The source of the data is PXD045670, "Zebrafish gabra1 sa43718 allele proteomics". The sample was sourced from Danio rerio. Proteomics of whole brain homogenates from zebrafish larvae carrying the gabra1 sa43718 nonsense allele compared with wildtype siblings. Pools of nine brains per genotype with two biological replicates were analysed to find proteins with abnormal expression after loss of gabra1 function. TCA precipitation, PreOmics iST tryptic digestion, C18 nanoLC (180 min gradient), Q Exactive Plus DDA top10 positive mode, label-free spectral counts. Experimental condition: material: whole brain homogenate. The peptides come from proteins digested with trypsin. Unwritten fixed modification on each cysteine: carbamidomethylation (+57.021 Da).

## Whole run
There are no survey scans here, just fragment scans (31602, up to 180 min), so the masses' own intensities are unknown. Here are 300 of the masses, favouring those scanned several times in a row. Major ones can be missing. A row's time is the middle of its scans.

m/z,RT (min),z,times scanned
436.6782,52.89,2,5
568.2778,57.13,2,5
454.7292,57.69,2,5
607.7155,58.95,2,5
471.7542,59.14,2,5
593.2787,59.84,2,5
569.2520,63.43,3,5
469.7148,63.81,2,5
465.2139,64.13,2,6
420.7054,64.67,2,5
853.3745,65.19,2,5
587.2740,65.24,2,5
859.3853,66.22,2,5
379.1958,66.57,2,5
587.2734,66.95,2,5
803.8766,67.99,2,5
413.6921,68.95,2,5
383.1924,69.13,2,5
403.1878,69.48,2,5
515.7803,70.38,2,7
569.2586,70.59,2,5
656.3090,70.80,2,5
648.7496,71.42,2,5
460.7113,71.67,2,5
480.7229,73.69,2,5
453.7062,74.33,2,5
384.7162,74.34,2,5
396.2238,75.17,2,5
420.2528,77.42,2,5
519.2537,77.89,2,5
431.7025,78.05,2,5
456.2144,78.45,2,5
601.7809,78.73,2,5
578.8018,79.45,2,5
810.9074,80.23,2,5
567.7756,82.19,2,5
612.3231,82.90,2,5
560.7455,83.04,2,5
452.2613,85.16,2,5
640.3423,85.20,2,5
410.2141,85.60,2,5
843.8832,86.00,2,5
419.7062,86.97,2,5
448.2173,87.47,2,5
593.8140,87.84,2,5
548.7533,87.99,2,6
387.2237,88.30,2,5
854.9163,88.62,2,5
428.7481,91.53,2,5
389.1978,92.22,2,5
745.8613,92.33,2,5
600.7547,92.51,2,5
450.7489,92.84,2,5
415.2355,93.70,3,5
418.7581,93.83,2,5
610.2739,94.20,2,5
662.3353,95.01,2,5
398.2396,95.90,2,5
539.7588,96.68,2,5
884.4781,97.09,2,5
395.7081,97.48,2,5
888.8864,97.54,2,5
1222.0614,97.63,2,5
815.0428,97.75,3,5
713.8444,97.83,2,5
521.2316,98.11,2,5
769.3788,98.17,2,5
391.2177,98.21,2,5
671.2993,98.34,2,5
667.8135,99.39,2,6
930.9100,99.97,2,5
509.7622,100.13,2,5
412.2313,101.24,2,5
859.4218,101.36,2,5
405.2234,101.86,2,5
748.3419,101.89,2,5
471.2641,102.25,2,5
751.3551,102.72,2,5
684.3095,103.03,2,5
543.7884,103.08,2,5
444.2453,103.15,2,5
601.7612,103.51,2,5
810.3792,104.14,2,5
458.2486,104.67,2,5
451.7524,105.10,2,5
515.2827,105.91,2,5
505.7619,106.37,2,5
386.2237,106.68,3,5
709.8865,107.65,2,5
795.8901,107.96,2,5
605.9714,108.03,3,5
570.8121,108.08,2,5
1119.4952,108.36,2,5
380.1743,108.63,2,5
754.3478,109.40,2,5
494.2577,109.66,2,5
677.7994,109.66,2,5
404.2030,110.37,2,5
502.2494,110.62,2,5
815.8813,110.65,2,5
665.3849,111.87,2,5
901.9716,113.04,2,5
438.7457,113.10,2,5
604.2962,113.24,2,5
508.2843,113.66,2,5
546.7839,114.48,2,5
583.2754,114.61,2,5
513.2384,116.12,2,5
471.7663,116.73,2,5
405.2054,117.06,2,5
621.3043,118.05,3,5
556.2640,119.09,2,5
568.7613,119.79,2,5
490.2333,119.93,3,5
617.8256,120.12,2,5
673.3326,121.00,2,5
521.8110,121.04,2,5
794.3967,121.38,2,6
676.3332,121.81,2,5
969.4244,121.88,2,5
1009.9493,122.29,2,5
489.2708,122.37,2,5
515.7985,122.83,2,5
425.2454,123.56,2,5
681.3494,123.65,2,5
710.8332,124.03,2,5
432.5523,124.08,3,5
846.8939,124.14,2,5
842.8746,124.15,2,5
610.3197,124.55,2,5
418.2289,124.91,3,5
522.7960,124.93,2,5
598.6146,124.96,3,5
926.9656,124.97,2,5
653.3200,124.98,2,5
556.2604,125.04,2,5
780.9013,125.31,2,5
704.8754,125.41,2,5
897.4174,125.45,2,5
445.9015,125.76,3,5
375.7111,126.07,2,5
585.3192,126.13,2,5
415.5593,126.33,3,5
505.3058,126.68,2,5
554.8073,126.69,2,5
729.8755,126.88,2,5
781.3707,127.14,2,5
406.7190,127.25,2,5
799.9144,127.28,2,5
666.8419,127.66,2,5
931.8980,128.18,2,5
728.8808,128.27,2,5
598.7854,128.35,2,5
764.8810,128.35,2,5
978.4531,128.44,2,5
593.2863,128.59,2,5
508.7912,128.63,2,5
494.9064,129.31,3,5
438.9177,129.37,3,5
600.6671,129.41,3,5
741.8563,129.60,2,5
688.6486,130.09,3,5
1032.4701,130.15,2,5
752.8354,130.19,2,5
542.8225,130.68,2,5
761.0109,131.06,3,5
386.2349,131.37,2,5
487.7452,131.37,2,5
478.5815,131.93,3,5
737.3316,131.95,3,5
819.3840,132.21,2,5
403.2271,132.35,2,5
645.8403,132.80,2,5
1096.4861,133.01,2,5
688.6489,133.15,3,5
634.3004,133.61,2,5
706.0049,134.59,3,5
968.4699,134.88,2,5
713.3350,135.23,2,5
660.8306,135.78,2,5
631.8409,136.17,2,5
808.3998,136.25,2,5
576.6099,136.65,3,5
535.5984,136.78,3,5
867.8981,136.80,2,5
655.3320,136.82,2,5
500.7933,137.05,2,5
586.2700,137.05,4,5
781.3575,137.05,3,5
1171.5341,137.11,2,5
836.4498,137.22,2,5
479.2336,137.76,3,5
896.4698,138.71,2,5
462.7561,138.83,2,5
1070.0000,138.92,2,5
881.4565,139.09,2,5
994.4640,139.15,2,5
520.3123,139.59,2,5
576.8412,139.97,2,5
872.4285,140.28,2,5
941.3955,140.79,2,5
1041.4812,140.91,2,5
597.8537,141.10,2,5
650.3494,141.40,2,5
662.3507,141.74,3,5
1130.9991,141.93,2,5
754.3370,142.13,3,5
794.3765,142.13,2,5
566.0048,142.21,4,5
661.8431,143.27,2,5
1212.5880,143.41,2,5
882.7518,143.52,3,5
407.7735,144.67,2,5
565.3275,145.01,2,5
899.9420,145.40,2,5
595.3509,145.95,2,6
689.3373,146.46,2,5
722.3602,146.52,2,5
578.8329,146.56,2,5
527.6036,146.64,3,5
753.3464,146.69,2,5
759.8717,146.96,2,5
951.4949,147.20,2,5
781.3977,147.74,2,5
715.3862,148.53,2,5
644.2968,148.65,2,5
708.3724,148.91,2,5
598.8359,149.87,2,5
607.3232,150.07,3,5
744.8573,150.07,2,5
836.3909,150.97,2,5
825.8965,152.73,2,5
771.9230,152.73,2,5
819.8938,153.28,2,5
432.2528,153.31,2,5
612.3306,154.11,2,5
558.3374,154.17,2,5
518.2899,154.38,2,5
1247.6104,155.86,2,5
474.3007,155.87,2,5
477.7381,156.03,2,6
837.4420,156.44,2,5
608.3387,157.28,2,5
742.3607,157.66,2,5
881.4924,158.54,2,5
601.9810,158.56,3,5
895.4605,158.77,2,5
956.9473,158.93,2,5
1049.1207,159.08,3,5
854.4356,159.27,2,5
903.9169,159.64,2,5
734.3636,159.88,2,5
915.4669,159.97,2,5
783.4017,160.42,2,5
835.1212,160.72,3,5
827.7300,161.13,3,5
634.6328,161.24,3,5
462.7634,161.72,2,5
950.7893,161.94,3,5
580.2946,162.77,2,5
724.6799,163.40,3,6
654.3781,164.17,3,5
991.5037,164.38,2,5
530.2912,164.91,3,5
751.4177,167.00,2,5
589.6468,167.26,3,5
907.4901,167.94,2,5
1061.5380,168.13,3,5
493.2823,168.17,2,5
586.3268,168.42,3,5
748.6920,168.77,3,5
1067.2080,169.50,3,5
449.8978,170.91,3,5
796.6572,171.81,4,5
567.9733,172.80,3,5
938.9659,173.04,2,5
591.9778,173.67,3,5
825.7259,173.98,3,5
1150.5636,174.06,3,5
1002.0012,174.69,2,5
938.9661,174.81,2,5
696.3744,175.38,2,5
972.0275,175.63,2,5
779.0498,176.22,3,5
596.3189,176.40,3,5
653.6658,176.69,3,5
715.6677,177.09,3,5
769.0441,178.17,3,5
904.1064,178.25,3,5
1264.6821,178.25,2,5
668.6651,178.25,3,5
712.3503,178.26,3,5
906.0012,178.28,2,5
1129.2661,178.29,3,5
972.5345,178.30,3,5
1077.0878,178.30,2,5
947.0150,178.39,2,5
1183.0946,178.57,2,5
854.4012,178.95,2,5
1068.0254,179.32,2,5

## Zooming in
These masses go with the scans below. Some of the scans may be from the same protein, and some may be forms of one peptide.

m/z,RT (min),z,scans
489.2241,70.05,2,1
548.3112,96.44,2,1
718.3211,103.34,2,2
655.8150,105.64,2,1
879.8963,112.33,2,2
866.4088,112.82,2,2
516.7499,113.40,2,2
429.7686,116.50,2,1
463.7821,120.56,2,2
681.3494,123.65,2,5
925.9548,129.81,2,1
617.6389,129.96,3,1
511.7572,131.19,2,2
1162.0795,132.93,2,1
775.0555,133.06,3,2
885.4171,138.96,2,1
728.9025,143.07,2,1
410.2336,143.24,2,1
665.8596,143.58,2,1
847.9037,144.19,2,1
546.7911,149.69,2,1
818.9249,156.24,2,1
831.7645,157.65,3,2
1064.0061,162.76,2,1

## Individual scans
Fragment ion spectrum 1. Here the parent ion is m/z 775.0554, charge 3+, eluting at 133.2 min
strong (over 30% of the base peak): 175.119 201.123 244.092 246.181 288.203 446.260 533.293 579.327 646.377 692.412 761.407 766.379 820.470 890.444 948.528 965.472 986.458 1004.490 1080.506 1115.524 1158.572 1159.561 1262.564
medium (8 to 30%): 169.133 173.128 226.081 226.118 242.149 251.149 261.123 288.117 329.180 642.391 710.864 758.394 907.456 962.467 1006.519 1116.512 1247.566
Call: LSQIHIQQQDQNEDLSAEVK
Confidence: confident, 99%
Close rivals: none close
From: Dynactin 3 (P22) (dctn3, Q6GQL6)
Assignments:
  173.128 a2
  201.123 b2
  242.149 internal-QI
  244.092 internal-QD
  246.181 y2
  251.149 internal-IH
  288.117 internal-SAE
  329.180 b3
  446.260 y4
  533.293 y5
  579.327 b5
  646.377 y6
  692.412 b6
  761.407 y7
  820.470 b7
  890.444 y8
  948.528 b8
  1004.490 y9
  1080.506 b19-NH3 2+
  1115.524 y10-NH3
  1247.566 y11

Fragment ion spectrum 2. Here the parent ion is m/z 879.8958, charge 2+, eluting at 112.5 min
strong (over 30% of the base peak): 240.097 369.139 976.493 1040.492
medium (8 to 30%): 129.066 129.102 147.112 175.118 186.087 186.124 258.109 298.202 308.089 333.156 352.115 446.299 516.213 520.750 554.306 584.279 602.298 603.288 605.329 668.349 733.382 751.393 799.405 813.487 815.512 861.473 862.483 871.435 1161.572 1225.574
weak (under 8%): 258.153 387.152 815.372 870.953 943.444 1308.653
Call: EQEFGQPGAM(ox)GGPQGPR
Confidence: confident, 99%
Close rivals: none close
From: Uncharacterized protein isoform X1 (igf2bp2b, A0AC58J3M9)
Assignments:
  129.066 internal-GA
  175.118 y1
  186.087 internal-GQ
  240.097 b2-H2O
  258.109 b2
  333.156 internal-FGQ
  369.139 b3-H2O
  387.152 b3
  516.213 b4-H2O
  520.750 y11 2+
  554.306 y5
  668.349 y7
  943.444 y10
  976.493 y11-CH4SO
  1040.492 y11
  1161.572 y13-CH4SO
  1225.574 y13
  1308.653 y14-CH4SO

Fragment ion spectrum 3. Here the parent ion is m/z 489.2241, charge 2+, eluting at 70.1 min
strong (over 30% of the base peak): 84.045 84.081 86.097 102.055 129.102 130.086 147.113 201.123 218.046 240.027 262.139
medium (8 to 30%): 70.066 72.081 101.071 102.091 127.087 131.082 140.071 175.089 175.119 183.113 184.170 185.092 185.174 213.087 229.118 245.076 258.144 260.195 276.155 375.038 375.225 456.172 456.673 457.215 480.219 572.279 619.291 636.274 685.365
Call: QTEDELDK
Confidence: confident, 99%
Close rivals: none close
From: Tropomyosin 4a (tpm4a, F1R412)
Assignments:
  84.045 imm(E-H2O)
  84.081 imm(K-NH3)
  86.097 imm(L/I)
  101.071 a1
  102.055 imm(E)
  129.102 y1-H2O
  130.086 y1-NH3
  147.113 y1
  213.087 b2-NH3
  262.139 y2
  375.225 y3
  456.172 b4-H2O
  480.219 parent-H2O 2+
  619.291 y5

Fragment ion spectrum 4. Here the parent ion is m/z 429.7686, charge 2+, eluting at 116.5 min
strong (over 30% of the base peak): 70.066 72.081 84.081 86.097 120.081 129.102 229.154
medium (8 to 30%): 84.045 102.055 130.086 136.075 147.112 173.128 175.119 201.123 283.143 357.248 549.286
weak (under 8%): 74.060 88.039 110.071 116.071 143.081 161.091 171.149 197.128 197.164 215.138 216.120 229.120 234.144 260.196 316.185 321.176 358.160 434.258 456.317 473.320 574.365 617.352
Call: KIEDLLK
Confidence: likely, 65%
Close rivals: STTIVPLK - unlikely, 5%; another sequence or form - unlikely, 30%
The evidence is split between these peptides.
From: Dynactin 3 (P22) (dctn3, Q6GQL6), if the peptide is right
Assignments, taking the likeliest candidate:
  84.045 imm(E-H2O)
  84.081 imm(K-NH3)
  86.097 imm(L/I)
  88.039 imm(D)
  102.055 imm(E)
  129.102 y1-H2O
  130.086 y1-NH3
  147.112 y1
  260.196 y2
  358.160 internal-IED
  617.352 y5

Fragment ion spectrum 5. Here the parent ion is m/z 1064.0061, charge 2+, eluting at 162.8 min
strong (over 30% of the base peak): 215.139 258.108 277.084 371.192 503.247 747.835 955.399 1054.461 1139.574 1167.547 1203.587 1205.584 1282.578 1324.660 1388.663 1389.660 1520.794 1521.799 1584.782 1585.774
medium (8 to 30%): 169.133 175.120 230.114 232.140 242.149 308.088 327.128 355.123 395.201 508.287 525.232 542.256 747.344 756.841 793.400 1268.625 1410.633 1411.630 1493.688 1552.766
Call: EENLGM(ox)HQVLDQTLQELN
Confidence: probable, 90%
Close rivals: none close
From: Tropomyosin 4a (tpm4a, F1R412)
Assignments:
  355.123 b3-H2O
  371.192 internal-LQE
  503.247 y4
  525.232 b5-H2O
  747.344 b13-H2O 2+
  747.835 b13-NH3 2+
  955.399 b8
  1054.461 b9
  1167.547 b10
  1282.578 b11
  1410.633 b12
  1411.630 b12 isotope
  1493.688 b13-H2O
  1584.782 y13
  1585.774 y13 isotope

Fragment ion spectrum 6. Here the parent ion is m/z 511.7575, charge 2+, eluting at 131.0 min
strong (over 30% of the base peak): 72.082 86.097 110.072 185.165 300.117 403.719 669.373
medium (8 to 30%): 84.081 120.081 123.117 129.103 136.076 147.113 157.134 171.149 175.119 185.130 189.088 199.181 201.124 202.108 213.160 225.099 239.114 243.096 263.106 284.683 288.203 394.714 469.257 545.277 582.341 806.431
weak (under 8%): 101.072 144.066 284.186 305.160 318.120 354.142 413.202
Call: DTHSIFFR
Confidence: confident, 99%
Close rivals: none close
From: Dolichyl-diphosphooligosaccharide--protein glycosyltransferase 48 kDa subunit (ddost, Q6NYS8)
Assignments:
  86.097 imm(L/I)
  110.072 imm(H)
  120.081 imm(F)
  175.119 y1
  189.088 a2
  201.124 internal-SI
  225.099 internal-HS
  239.114 internal-TH
  305.160 y2-NH3
  354.142 b3
  394.714 y6-H2O 2+
  403.719 y6 2+
  469.257 y3
  582.341 y4
  669.373 y5
  806.431 y6

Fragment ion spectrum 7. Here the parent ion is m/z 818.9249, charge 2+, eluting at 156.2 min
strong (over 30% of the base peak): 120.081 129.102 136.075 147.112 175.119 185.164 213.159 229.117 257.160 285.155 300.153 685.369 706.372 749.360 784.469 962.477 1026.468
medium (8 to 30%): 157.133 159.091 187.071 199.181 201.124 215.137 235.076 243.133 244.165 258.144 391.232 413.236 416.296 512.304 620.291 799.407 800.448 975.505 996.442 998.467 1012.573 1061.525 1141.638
Call: VLVEAVYNPNM(ox)PFK
Confidence: probable, 90%
Close rivals: none close
From: Cell division cycle and apoptosis regulator protein 1 (ccar1, A0A8M2B3E5)
Assignments:
  120.081 imm(F)
  129.102 y1-H2O
  136.075 imm(Y)
  147.112 y1
  185.164 a2
  213.159 b2
  300.153 internal-VEA
  391.232 y3
  413.236 internal-LVEA
  512.304 b5
  749.360 y6
  799.407 y7-CH4SO
  1026.468 y8

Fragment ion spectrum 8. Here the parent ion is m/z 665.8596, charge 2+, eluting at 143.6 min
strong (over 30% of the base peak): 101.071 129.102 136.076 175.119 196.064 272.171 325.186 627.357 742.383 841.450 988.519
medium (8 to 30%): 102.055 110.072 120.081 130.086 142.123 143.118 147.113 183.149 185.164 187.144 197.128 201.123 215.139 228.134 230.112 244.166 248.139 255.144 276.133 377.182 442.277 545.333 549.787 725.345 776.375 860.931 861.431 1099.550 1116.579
Call: LTQFVDGQGLPR
Confidence: confident, 99%
Close rivals: none close
From: calcium/calmodulin-dependent protein kinase (camk2b2, A0A8M3AXB0)
Assignments:
  101.071 imm(Q)
  120.081 imm(F)
  175.119 y1
  187.144 a2
  197.128 b2-H2O
  215.139 b2
  230.112 internal-TQ
  248.139 internal-QF-CO
  255.144 y2-NH3
  272.171 y2
  276.133 internal-QF
  325.186 b3-H2O
  377.182 internal-TQF
  442.277 y4
  549.787 y10-H2O 2+
  627.357 y6
  742.383 y7
  841.450 y8
  988.519 y9
  1099.550 y10-NH3
  1116.579 y10

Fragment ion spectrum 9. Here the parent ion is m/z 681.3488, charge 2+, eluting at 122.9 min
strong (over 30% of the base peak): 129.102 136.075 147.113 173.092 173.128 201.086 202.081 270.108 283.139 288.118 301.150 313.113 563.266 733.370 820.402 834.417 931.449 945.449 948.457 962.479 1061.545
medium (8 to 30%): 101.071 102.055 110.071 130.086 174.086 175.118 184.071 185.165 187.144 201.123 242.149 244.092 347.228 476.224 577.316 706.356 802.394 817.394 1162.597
Call: NSVLQSGLSAEEK
Confidence: confident, 99%
Close rivals: none close
From: AMP deaminase (ampd1, Q6P3G5)
Assignments:
  101.071 imm(Q)
  102.055 imm(E)
  129.102 y1-H2O
  130.086 y1-NH3
  147.113 y1
  173.128 internal-LS-CO
  174.086 a2
  184.071 b2-H2O
  201.123 internal-LS
  202.081 b2
  242.149 internal-LQ
  283.139 b3-H2O
  301.150 b3
  563.266 y5
  733.370 y7
  802.394 y8-H2O
  820.402 y8
  948.457 y9
  1061.545 y10
Likely co-fragmented peptide: AESLQQETESLK/2 at m/z 681.84, with b2 201.086, b3 288.118, y3 347.228, y5 577.316, y6 706.356, y7 834.417, y8 962.479, y10 1162.597

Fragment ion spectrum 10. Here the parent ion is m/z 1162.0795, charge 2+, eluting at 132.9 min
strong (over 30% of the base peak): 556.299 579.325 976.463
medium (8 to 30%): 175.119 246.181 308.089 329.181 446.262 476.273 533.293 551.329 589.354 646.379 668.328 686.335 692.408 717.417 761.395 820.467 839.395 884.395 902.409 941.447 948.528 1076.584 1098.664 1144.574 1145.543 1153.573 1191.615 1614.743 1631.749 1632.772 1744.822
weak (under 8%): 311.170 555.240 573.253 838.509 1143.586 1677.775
The same neutral mass as scan 1, in a different charge state and at about the same time. Recurring here: that scan's b6, b7, b8, y2, y4, y5, y6 and y7.
Call: LSQIHIQQQDQNEDLSAEVK
Confidence: confident, 99%
Close rivals: none close
From: Dynactin 3 (P22) (dctn3, Q6GQL6)
Assignments:
  246.181 y2
  311.170 b3-H2O
  329.181 b3
  446.262 y4
  533.293 y5
  551.329 a5
  579.325 b5
  646.379 y6
  692.408 b6
  761.395 y7
  820.467 b7
  839.395 b14 2+
  941.447 y16 2+
  948.528 b8
  1076.584 b9
  1153.573 parent-NH3 2+
  1191.615 b10
  1631.749 y14
  1677.775 b14
  1744.822 y15

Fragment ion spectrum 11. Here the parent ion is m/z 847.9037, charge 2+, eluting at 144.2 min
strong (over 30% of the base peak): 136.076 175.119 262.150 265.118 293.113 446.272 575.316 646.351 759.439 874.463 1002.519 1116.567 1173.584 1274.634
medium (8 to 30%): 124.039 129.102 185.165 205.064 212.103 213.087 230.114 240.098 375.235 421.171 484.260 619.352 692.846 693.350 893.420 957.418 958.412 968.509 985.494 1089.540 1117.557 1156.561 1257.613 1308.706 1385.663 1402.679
Call: YEQTGNQDLAEALSR
Confidence: confident, 99%
Close rivals: none close
From: Dolichyl-diphosphooligosaccharide--protein glycosyltransferase 48 kDa subunit (ddost, Q6NYS8)
Assignments:
  136.076 imm(Y)
  175.119 y1
  212.103 internal-QT-H2O
  230.114 internal-QT
  262.150 y2
  265.118 a2
  293.113 b2
  375.235 y3
  421.171 b3
  446.272 y4
  575.316 y5
  646.351 y6
  692.846 y13-H2O 2+
  693.350 y13-H2O 2+ isotope
  759.439 y7
  874.463 y8
  985.494 y9-NH3
  1002.519 y9
  1116.567 y10
  1156.561 y11-NH3
  1173.584 y11
  1257.613 y12-NH3
  1274.634 y12
  1385.663 y13-NH3
  1402.679 y13

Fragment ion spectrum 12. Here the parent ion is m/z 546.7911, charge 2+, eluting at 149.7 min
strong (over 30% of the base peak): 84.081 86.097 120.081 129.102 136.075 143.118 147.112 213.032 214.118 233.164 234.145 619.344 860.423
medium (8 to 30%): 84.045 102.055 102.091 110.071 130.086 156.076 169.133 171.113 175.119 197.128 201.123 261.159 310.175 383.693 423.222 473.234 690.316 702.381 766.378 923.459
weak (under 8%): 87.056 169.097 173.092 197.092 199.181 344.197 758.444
Call: VNLPEFM(ox)VK
Confidence: probable, 90%
Close rivals: none close
From: Vitrin isoform X1 (vit, A0AC58H3F7)
Assignments:
  84.045 imm(E-H2O)
  84.081 imm(K-NH3)
  86.097 imm(L/I)
  87.056 imm(N)
  102.055 imm(E)
  120.081 imm(F)
  129.102 y1-H2O
  130.086 y1-NH3
  147.112 y1
  197.092 b2-NH3
  214.118 b2
  310.175 b3-NH3
  383.693 y6 2+
  702.381 y6-CH4SO
  766.378 y6

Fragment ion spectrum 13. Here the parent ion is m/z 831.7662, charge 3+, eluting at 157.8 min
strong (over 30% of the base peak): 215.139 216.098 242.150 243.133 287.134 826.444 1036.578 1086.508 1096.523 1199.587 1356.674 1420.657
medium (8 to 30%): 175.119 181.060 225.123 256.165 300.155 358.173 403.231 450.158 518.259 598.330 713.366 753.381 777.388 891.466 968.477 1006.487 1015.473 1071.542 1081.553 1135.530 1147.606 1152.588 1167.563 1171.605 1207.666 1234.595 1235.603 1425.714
Call: SQAALLEQVQNM(ox)QPLLDSNHIK
Confidence: probable, 90%
Close rivals: none close
From: Dynactin 3 (P22) (dctn3, Q6GQL6)
Assignments:
  216.098 b2
  256.165 internal-AAL
  287.134 b3
  358.173 b4
  598.330 y5
  713.366 y6
  777.388 y13 2+
  826.444 y7
  1036.578 y9
  1147.606 y10-NH3
  1425.714 y12

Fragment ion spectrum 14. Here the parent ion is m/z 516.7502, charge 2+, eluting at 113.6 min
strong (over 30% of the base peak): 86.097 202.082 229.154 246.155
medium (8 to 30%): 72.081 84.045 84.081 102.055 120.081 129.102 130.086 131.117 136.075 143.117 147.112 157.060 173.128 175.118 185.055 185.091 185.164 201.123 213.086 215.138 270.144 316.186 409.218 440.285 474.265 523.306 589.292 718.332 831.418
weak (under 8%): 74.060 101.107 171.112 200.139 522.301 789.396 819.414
Call: SNLEDLDAR
Confidence: confident, 99%
Close rivals: none close
From: Dynactin 3 (P22) (dctn3, Q6GQL6)
Assignments:
  84.045 imm(E-H2O)
  86.097 imm(L/I)
  102.055 imm(E)
  175.118 y1
  185.055 b2-NH3
  202.082 b2
  246.155 y2
  474.265 y4
  589.292 y5
  718.332 y6
  831.418 y7

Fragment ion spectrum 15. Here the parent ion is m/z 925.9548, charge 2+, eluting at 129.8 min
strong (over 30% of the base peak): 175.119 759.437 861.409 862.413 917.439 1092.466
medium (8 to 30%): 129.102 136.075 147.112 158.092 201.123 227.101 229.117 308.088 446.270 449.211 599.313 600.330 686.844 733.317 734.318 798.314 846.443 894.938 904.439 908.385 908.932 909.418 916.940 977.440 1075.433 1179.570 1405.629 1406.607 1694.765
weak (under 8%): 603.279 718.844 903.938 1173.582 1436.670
Relative to scan 11, this peptide measures about 156.10 Da heavier. The peaks in common include scan 11's y1, y4, y7 and y11. Moved by the same mass: scan 11's b2 to 449.211 (b3 here).
Call: RYEQTGNQDLAEALSR
Confidence: confident, 99%
Close rivals: none close
From: Dolichyl-diphosphooligosaccharide--protein glycosyltransferase 48 kDa subunit (ddost, Q6NYS8)
Assignments:
  136.075 imm(Y)
  158.092 y1-NH3
  175.119 y1
  201.123 internal-LS
  229.117 internal-DL
  446.270 y4
  449.211 b3
  603.279 b10 2+
  759.437 y7
  916.940 parent-H2O 2+
  917.439 parent-NH3 2+
  977.440 b8
  1075.433 b9-NH3
  1092.466 b9
  1173.582 y11
  1405.629 b12

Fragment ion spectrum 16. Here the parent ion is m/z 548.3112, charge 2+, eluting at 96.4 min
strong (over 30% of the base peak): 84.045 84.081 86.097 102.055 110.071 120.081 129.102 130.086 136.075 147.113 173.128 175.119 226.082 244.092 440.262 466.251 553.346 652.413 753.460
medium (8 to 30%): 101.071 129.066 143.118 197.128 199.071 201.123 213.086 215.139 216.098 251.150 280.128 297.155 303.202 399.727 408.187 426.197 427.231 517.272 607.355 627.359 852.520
Call: ENVTVLHGVK
Confidence: confident, 99%
Close rivals: none close
From: Coiled-coil-helix-coiled-coil-helix domain containing 6b isoform X1 (chchd6b, A0A8M2BFY9)
Assignments:
  84.045 imm(E-H2O)
  84.081 imm(K-NH3)
  86.097 imm(L/I)
  102.055 a1
  110.071 imm(H)
  129.102 y1-H2O
  130.086 y1-NH3
  147.113 y1
  173.128 internal-VT-CO
  201.123 internal-VT
  216.098 a2
  226.082 b2-H2O
  244.092 b2
  251.150 internal-LH
  303.202 y3
  426.197 b4-H2O
  440.262 y4
  466.251 b9-H2O 2+
  553.346 y5
  652.413 y6
  753.460 y7

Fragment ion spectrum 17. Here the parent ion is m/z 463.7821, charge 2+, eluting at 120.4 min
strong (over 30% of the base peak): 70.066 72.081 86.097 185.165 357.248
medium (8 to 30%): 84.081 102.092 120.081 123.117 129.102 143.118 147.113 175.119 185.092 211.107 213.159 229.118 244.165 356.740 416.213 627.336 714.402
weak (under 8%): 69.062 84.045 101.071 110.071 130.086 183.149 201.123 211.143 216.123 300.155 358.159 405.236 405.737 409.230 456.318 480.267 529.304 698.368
Call: IVEEVPLK
Confidence: probable, 95%
Close rivals: none close
From: Uncharacterized protein isoform X1 (igf2bp2b, A0AC58J3M9)
Assignments:
  70.066 imm(P)
  72.081 imm(V)
  84.045 imm(E-H2O)
  84.081 imm(K-NH3)
  86.097 imm(L/I)
  129.102 y1-H2O
  130.086 y1-NH3
  147.113 y1
  183.149 internal-PL-CO
  185.165 a2
  201.123 internal-VE-CO
  211.107 internal-VE-H2O
  211.143 internal-PL
  213.159 b2
  229.118 internal-VE
  357.248 y3
  358.159 internal-VEE
  456.318 y4
  714.402 y6

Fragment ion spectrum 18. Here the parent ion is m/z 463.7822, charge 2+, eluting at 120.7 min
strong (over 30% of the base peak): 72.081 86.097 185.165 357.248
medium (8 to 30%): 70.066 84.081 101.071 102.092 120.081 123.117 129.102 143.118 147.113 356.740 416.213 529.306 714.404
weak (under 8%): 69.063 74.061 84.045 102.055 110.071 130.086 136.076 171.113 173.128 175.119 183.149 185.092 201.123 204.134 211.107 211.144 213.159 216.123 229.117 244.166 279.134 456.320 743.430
The same precursor as scan 17 and at about the same time. Recurring here: that scan's b2, y1, y3, y4 and y6.
Call: IVEEVPLK
Confidence: confident, 99%
Close rivals: none close
From: Uncharacterized protein isoform X1 (igf2bp2b, A0AC58J3M9)
Assignments:
  70.066 imm(P)
  72.081 imm(V)
  84.045 imm(E-H2O)
  84.081 imm(K-NH3)
  86.097 imm(L/I)
  102.055 imm(E)
  129.102 y1-H2O
  130.086 y1-NH3
  147.113 y1
  183.149 internal-PL-CO
  185.165 a2
  201.123 internal-VE-CO
  211.107 internal-VE-H2O
  211.144 internal-PL
  213.159 b2
  229.117 internal-VE
  357.248 y3
  456.320 y4
  714.404 y6

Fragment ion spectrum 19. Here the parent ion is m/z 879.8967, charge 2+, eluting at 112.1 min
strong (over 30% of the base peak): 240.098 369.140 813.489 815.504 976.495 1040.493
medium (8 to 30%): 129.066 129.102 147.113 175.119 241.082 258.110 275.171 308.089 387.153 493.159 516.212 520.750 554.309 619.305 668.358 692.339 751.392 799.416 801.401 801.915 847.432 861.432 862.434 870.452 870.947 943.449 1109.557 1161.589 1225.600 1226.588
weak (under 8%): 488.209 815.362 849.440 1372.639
Same precursor as scan 2 and at about the same time. The peaks in common include scan 2's b2, b3, y1, y5, y7, y10, y11 and y11 2+.
Call: EQEFGQPGAM(ox)GGPQGPR
Confidence: confident, 99%
Close rivals: none close
From: Uncharacterized protein isoform X1 (igf2bp2b, A0AC58J3M9)
Assignments:
  175.119 y1
  240.098 b2-H2O
  241.082 b2-NH3
  258.110 b2
  369.140 b3-H2O
  387.153 b3
  516.212 b4-H2O
  520.750 y11 2+
  554.309 y5
  668.358 y7
  815.362 y16 2+
  943.449 y10
  976.495 y11-CH4SO
  1040.493 y11
  1372.639 y14

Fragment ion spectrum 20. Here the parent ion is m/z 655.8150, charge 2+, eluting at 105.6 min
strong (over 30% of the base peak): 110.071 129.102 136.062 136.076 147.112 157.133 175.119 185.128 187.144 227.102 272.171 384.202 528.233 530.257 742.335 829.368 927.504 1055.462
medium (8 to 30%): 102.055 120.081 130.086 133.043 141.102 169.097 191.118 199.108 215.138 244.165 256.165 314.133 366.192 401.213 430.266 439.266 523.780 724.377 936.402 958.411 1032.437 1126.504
Call: IAAPESPDEPER
Confidence: confident, 99%
Close rivals: none close
From: Uncharacterized protein isoform X1 (igf2bp2b, A0AC58J3M9)
Assignments:
  102.055 imm(E)
  141.102 internal-AP-CO
  157.133 a2
  169.097 internal-AP
  175.119 y1
  185.128 b2
  199.108 internal-PE-CO
  227.102 internal-PE
  256.165 b3
  314.133 internal-PES
  401.213 y3
  528.233 y9 2+
  530.257 y4
  742.335 y6
  829.368 y7
  958.411 y8
  1055.462 y9
  1126.504 y10

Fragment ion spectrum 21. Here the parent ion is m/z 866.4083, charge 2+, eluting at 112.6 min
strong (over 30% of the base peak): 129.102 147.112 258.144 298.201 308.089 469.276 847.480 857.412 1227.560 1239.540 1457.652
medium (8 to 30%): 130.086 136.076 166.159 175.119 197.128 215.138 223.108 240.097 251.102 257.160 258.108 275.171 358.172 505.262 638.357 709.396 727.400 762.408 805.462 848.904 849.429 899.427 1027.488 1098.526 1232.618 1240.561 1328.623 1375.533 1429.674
Call: ENAIDRAEQAETEQK
Confidence: confident, 98%
Close rivals: none close
From: Tropomyosin 4a (tpm4a, F1R412)
Assignments:
  129.102 y1-H2O
  130.086 y1-NH3
  147.112 y1
  257.160 y2-H2O
  258.144 y2-NH3
  275.171 y2
  505.262 y4
  857.412 parent-H2O 2+
  899.427 b8
  1027.488 b9
  1098.526 b10
  1227.560 b11
  1328.623 b12
  1457.652 b13

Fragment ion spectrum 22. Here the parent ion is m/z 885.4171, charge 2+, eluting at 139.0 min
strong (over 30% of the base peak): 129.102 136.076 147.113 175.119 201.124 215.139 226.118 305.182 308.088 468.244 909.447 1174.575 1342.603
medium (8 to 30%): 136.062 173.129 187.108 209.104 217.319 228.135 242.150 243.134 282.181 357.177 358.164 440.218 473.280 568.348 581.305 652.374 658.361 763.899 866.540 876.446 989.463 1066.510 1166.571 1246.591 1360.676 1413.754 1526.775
Call: VSLQGNM(ox)DPCALYGTK
Confidence: probable, 90%
Close rivals: none close
From: Uroporphyrinogen decarboxylase (urod, Q9PTS2)
Assignments:
  129.102 y1-H2O
  136.076 imm(Y)
  147.113 y1
  187.108 b2
  282.181 b3-H2O
  305.182 y3
  468.244 y4
  581.305 b6-H2O
  909.447 y8

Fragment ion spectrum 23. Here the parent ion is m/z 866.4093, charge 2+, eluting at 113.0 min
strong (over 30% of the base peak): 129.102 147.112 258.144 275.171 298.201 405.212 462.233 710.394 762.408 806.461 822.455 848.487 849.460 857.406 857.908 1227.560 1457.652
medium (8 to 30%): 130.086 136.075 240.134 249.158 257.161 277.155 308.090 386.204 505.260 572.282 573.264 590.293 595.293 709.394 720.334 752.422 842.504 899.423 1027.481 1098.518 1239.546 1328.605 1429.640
The same precursor as scan 21 and at about the same time. Recurring here: scan 21's b9, b10, b11, b12, b13, y1, y2 and y4.
Call: ENAIDRAEQAETEQK
Confidence: confident, 99%
Close rivals: none close
From: Tropomyosin 4a (tpm4a, F1R412)
Assignments:
  129.102 y1-H2O
  130.086 y1-NH3
  147.112 y1
  257.161 y2-H2O
  258.144 y2-NH3
  275.171 y2
  386.204 y3-H2O
  505.260 y4
  595.293 y10 2+
  857.406 parent-H2O 2+
  857.908 parent-H2O 2+ isotope
  899.423 b8
  1027.481 b9
  1098.518 b10
  1227.560 b11
  1328.605 b12
  1457.652 b13

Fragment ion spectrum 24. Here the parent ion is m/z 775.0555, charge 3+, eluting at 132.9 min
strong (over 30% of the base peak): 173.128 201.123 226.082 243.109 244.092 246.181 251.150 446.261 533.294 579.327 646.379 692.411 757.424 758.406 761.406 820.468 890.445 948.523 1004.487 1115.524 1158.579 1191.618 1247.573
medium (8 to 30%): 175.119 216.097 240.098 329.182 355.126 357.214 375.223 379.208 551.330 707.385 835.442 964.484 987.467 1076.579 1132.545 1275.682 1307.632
Same neutral mass as scan 10, at another charge and at about the same time. The peaks in common include scan 10's b8, b9, b10, y2, y4, y5, y6 and y7.
Call: LSQIHIQQQDQNEDLSAEVK
Confidence: confident, 99%
Close rivals: none close
From: Dynactin 3 (P22) (dctn3, Q6GQL6)
Assignments:
  173.128 a2
  201.123 b2
  216.097 internal-SQ
  243.109 internal-QN
  244.092 internal-QD
  246.181 y2
  251.150 internal-IH
  329.182 b3
  357.214 y3-H2O
  375.223 y3
  379.208 internal-QIH
  446.261 y4
  533.294 y5
  551.330 a5
  579.327 b5
  646.379 y6
  692.411 b6
  761.406 y7
  820.468 b7
  890.445 y8
  948.523 b8
  987.467 y9-NH3
  1004.487 y9
  1076.579 b9
  1115.524 y10-NH3
  1132.545 y10
  1191.618 b10
  1247.573 y11

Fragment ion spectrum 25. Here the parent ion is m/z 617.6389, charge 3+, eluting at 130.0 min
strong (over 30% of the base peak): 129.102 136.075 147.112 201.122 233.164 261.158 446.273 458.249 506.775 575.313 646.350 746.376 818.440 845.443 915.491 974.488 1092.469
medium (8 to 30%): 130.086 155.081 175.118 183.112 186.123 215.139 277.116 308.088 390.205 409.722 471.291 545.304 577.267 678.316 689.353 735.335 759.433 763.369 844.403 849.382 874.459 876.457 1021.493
The same neutral mass as scan 15, at another charge and at about the same time. Shared peaks include that scan's b9, y1, y4 and y7.
Call: RYEQTGNQDLAEALSR
Confidence: confident, 99%
Close rivals: none close
From: Dolichyl-diphosphooligosaccharide--protein glycosyltransferase 48 kDa subunit (ddost, Q6NYS8)
Assignments:
  136.075 imm(Y)
  175.118 y1
  446.273 y4
  575.313 y5
  577.267 b4
  646.350 y6
  678.316 b5
  735.335 b6
  759.433 y7
  849.382 b7
  874.459 y8
  1092.469 b9

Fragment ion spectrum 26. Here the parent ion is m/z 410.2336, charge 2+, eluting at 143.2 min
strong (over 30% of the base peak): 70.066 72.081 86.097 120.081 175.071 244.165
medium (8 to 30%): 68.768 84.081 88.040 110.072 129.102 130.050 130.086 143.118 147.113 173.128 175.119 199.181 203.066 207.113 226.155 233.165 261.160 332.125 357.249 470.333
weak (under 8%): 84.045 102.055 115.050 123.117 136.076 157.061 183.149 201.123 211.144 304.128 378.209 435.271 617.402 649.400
Call: DSFILPK
Confidence: confident, 99%
Close rivals: none close
From: Uroporphyrinogen decarboxylase (urod, Q9PTS2)
Assignments:
  70.066 imm(P)
  84.081 imm(K-NH3)
  86.097 imm(L/I)
  88.040 a1
  120.081 imm(F)
  129.102 y1-H2O
  130.086 y1-NH3
  147.113 y1
  175.071 a2
  183.149 internal-LP-CO
  203.066 b2
  211.144 internal-LP
  226.155 y2-H2O
  233.165 internal-FI-CO
  244.165 y2
  261.160 internal-FI
  332.125 b3-H2O
  357.249 y3
  470.333 y4
  617.402 y5

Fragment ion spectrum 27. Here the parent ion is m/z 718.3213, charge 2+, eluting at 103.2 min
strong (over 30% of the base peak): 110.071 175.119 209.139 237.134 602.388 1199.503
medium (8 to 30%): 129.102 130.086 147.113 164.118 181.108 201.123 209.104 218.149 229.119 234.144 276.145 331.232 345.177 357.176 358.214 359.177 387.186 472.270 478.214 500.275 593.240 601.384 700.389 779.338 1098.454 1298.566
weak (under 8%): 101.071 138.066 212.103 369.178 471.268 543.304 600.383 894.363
Call: HVTGFDSVDDESK
Confidence: confident, 99%
Close rivals: none close
From: AMP deaminase (ampd1, Q6P3G5)
Assignments:
  110.071 imm(H)
  129.102 y1-H2O
  130.086 y1-NH3
  147.113 y1
  201.123 internal-VT
  209.139 a2
  234.144 y2
  237.134 b2
  345.177 y3-H2O
  478.214 y4
  593.240 y5
  779.338 y7
  894.363 y8
  1098.454 y10
  1199.503 y11
  1298.566 y12

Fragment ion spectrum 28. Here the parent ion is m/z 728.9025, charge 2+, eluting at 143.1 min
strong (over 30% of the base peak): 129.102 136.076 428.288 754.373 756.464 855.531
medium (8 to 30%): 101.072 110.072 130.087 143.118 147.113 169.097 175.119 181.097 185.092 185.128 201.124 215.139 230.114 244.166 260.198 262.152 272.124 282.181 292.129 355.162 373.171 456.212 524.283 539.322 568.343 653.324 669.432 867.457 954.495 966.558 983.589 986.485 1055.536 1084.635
Call: GDVTTQVSLQPALK
Confidence: confident, 99%
Close rivals: none close
From: Superoxide dismutase (sod2, Q6P980)
Assignments:
  101.072 imm(Q)
  129.102 y1-H2O
  130.087 y1-NH3
  147.113 y1
  169.097 internal-PA
  185.128 internal-AL
  201.124 internal-VT
  230.114 internal-TQ
  260.198 y2
  272.124 b3
  282.181 internal-PAL
  355.162 b4-H2O
  373.171 b4
  428.288 y4
  456.212 b5-H2O
  539.322 y5-NH3
  669.432 y6
  756.464 y7
  855.531 y8
  966.558 y9-NH3
  983.589 y9
  1084.635 y10
Likely co-fragmented peptide: YQSSQSGDEM(ox)TSLTEYVSR/3 at m/z 728.65, with y1 175.119, y2 262.152, b2 292.129, y4 524.283, y5 653.324, y6 754.373, y7 867.457, y8 954.495, y9 1055.536

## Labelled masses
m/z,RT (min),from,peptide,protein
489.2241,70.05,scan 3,QTEDELDK,tpm4a
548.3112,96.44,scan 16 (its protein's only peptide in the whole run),ENVTVLHGVK,chchd6b (rests on one peptide)
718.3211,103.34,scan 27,HVTGFDSVDDESK,ampd1
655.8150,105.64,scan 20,IAAPESPDEPER,igf2bp2b
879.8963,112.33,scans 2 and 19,EQEFGQPGAM(ox)GGPQGPR,igf2bp2b
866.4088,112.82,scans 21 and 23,ENAIDRAEQAETEQK,tpm4a
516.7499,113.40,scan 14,SNLEDLDAR,dctn3
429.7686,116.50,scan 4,KIEDLLK (uncertain),"dctn3, if the peptide is right"
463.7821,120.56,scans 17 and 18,IVEEVPLK,igf2bp2b
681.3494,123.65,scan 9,NSVLQSGLSAEEK,ampd1
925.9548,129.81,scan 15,RYEQTGNQDLAEALSR,ddost
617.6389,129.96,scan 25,RYEQTGNQDLAEALSR,ddost
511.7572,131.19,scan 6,DTHSIFFR,ddost
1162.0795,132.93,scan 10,LSQIHIQQQDQNEDLSAEVK,dctn3
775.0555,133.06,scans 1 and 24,LSQIHIQQQDQNEDLSAEVK,dctn3
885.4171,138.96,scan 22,VSLQGNM(ox)DPCALYGTK,urod
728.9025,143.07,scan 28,GDVTTQVSLQPALK,sod2
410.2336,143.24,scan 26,DSFILPK,urod
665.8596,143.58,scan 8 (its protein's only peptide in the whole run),LTQFVDGQGLPR,camk2b2 (rests on one peptide)
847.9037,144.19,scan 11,YEQTGNQDLAEALSR,ddost
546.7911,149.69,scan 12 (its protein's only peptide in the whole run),VNLPEFM(ox)VK,vit (rests on one peptide)
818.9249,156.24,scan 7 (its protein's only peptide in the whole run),VLVEAVYNPNM(ox)PFK,ccar1 (rests on one peptide)
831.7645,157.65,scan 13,SQAALLEQVQNM(ox)QPLLDSNHIK,dctn3
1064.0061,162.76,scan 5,EENLGM(ox)HQVLDQTLQELN,tpm4a

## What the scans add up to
- Scans 1, 10, 13, 14 and 24: 3 peptides of Dynactin 3 (P22) (dctn3, Q6GQL6). These scans cover residues 5-13, 98-119 and 131-150 of its 187 residues. Scan 4 may belong here too.
- Scans 2, 17, 18, 19 and 20: 3 peptides of Uncharacterized protein isoform X1 (igf2bp2b, A0AC58J3M9). These scans cover residues 7-23, 106-113 and 298-309 of its 436 residues.
- Scans 3, 5, 21 and 23: 3 peptides of Tropomyosin 4a (tpm4a, F1R412). These scans cover residues 16-30, 52-59 and 265-282 of its 284 residues.
- Scans 6, 11, 15 and 25: 3 peptides of Dolichyl-diphosphooligosaccharide--protein glycosyltransferase 48 kDa subunit (ddost, Q6NYS8). These scans cover residues 43-50 and 267-282 of its 441 residues.
- Scans 9 and 27: 2 peptides of AMP deaminase (ampd1, Q6P3G5). These scans cover residues 476-488 and 656-668 of its 717 residues.
- Scans 22 and 26: 2 peptides of Uroporphyrinogen decarboxylase (urod, Q9PTS2). These scans cover residues 5-11 and 301-316 of its 369 residues.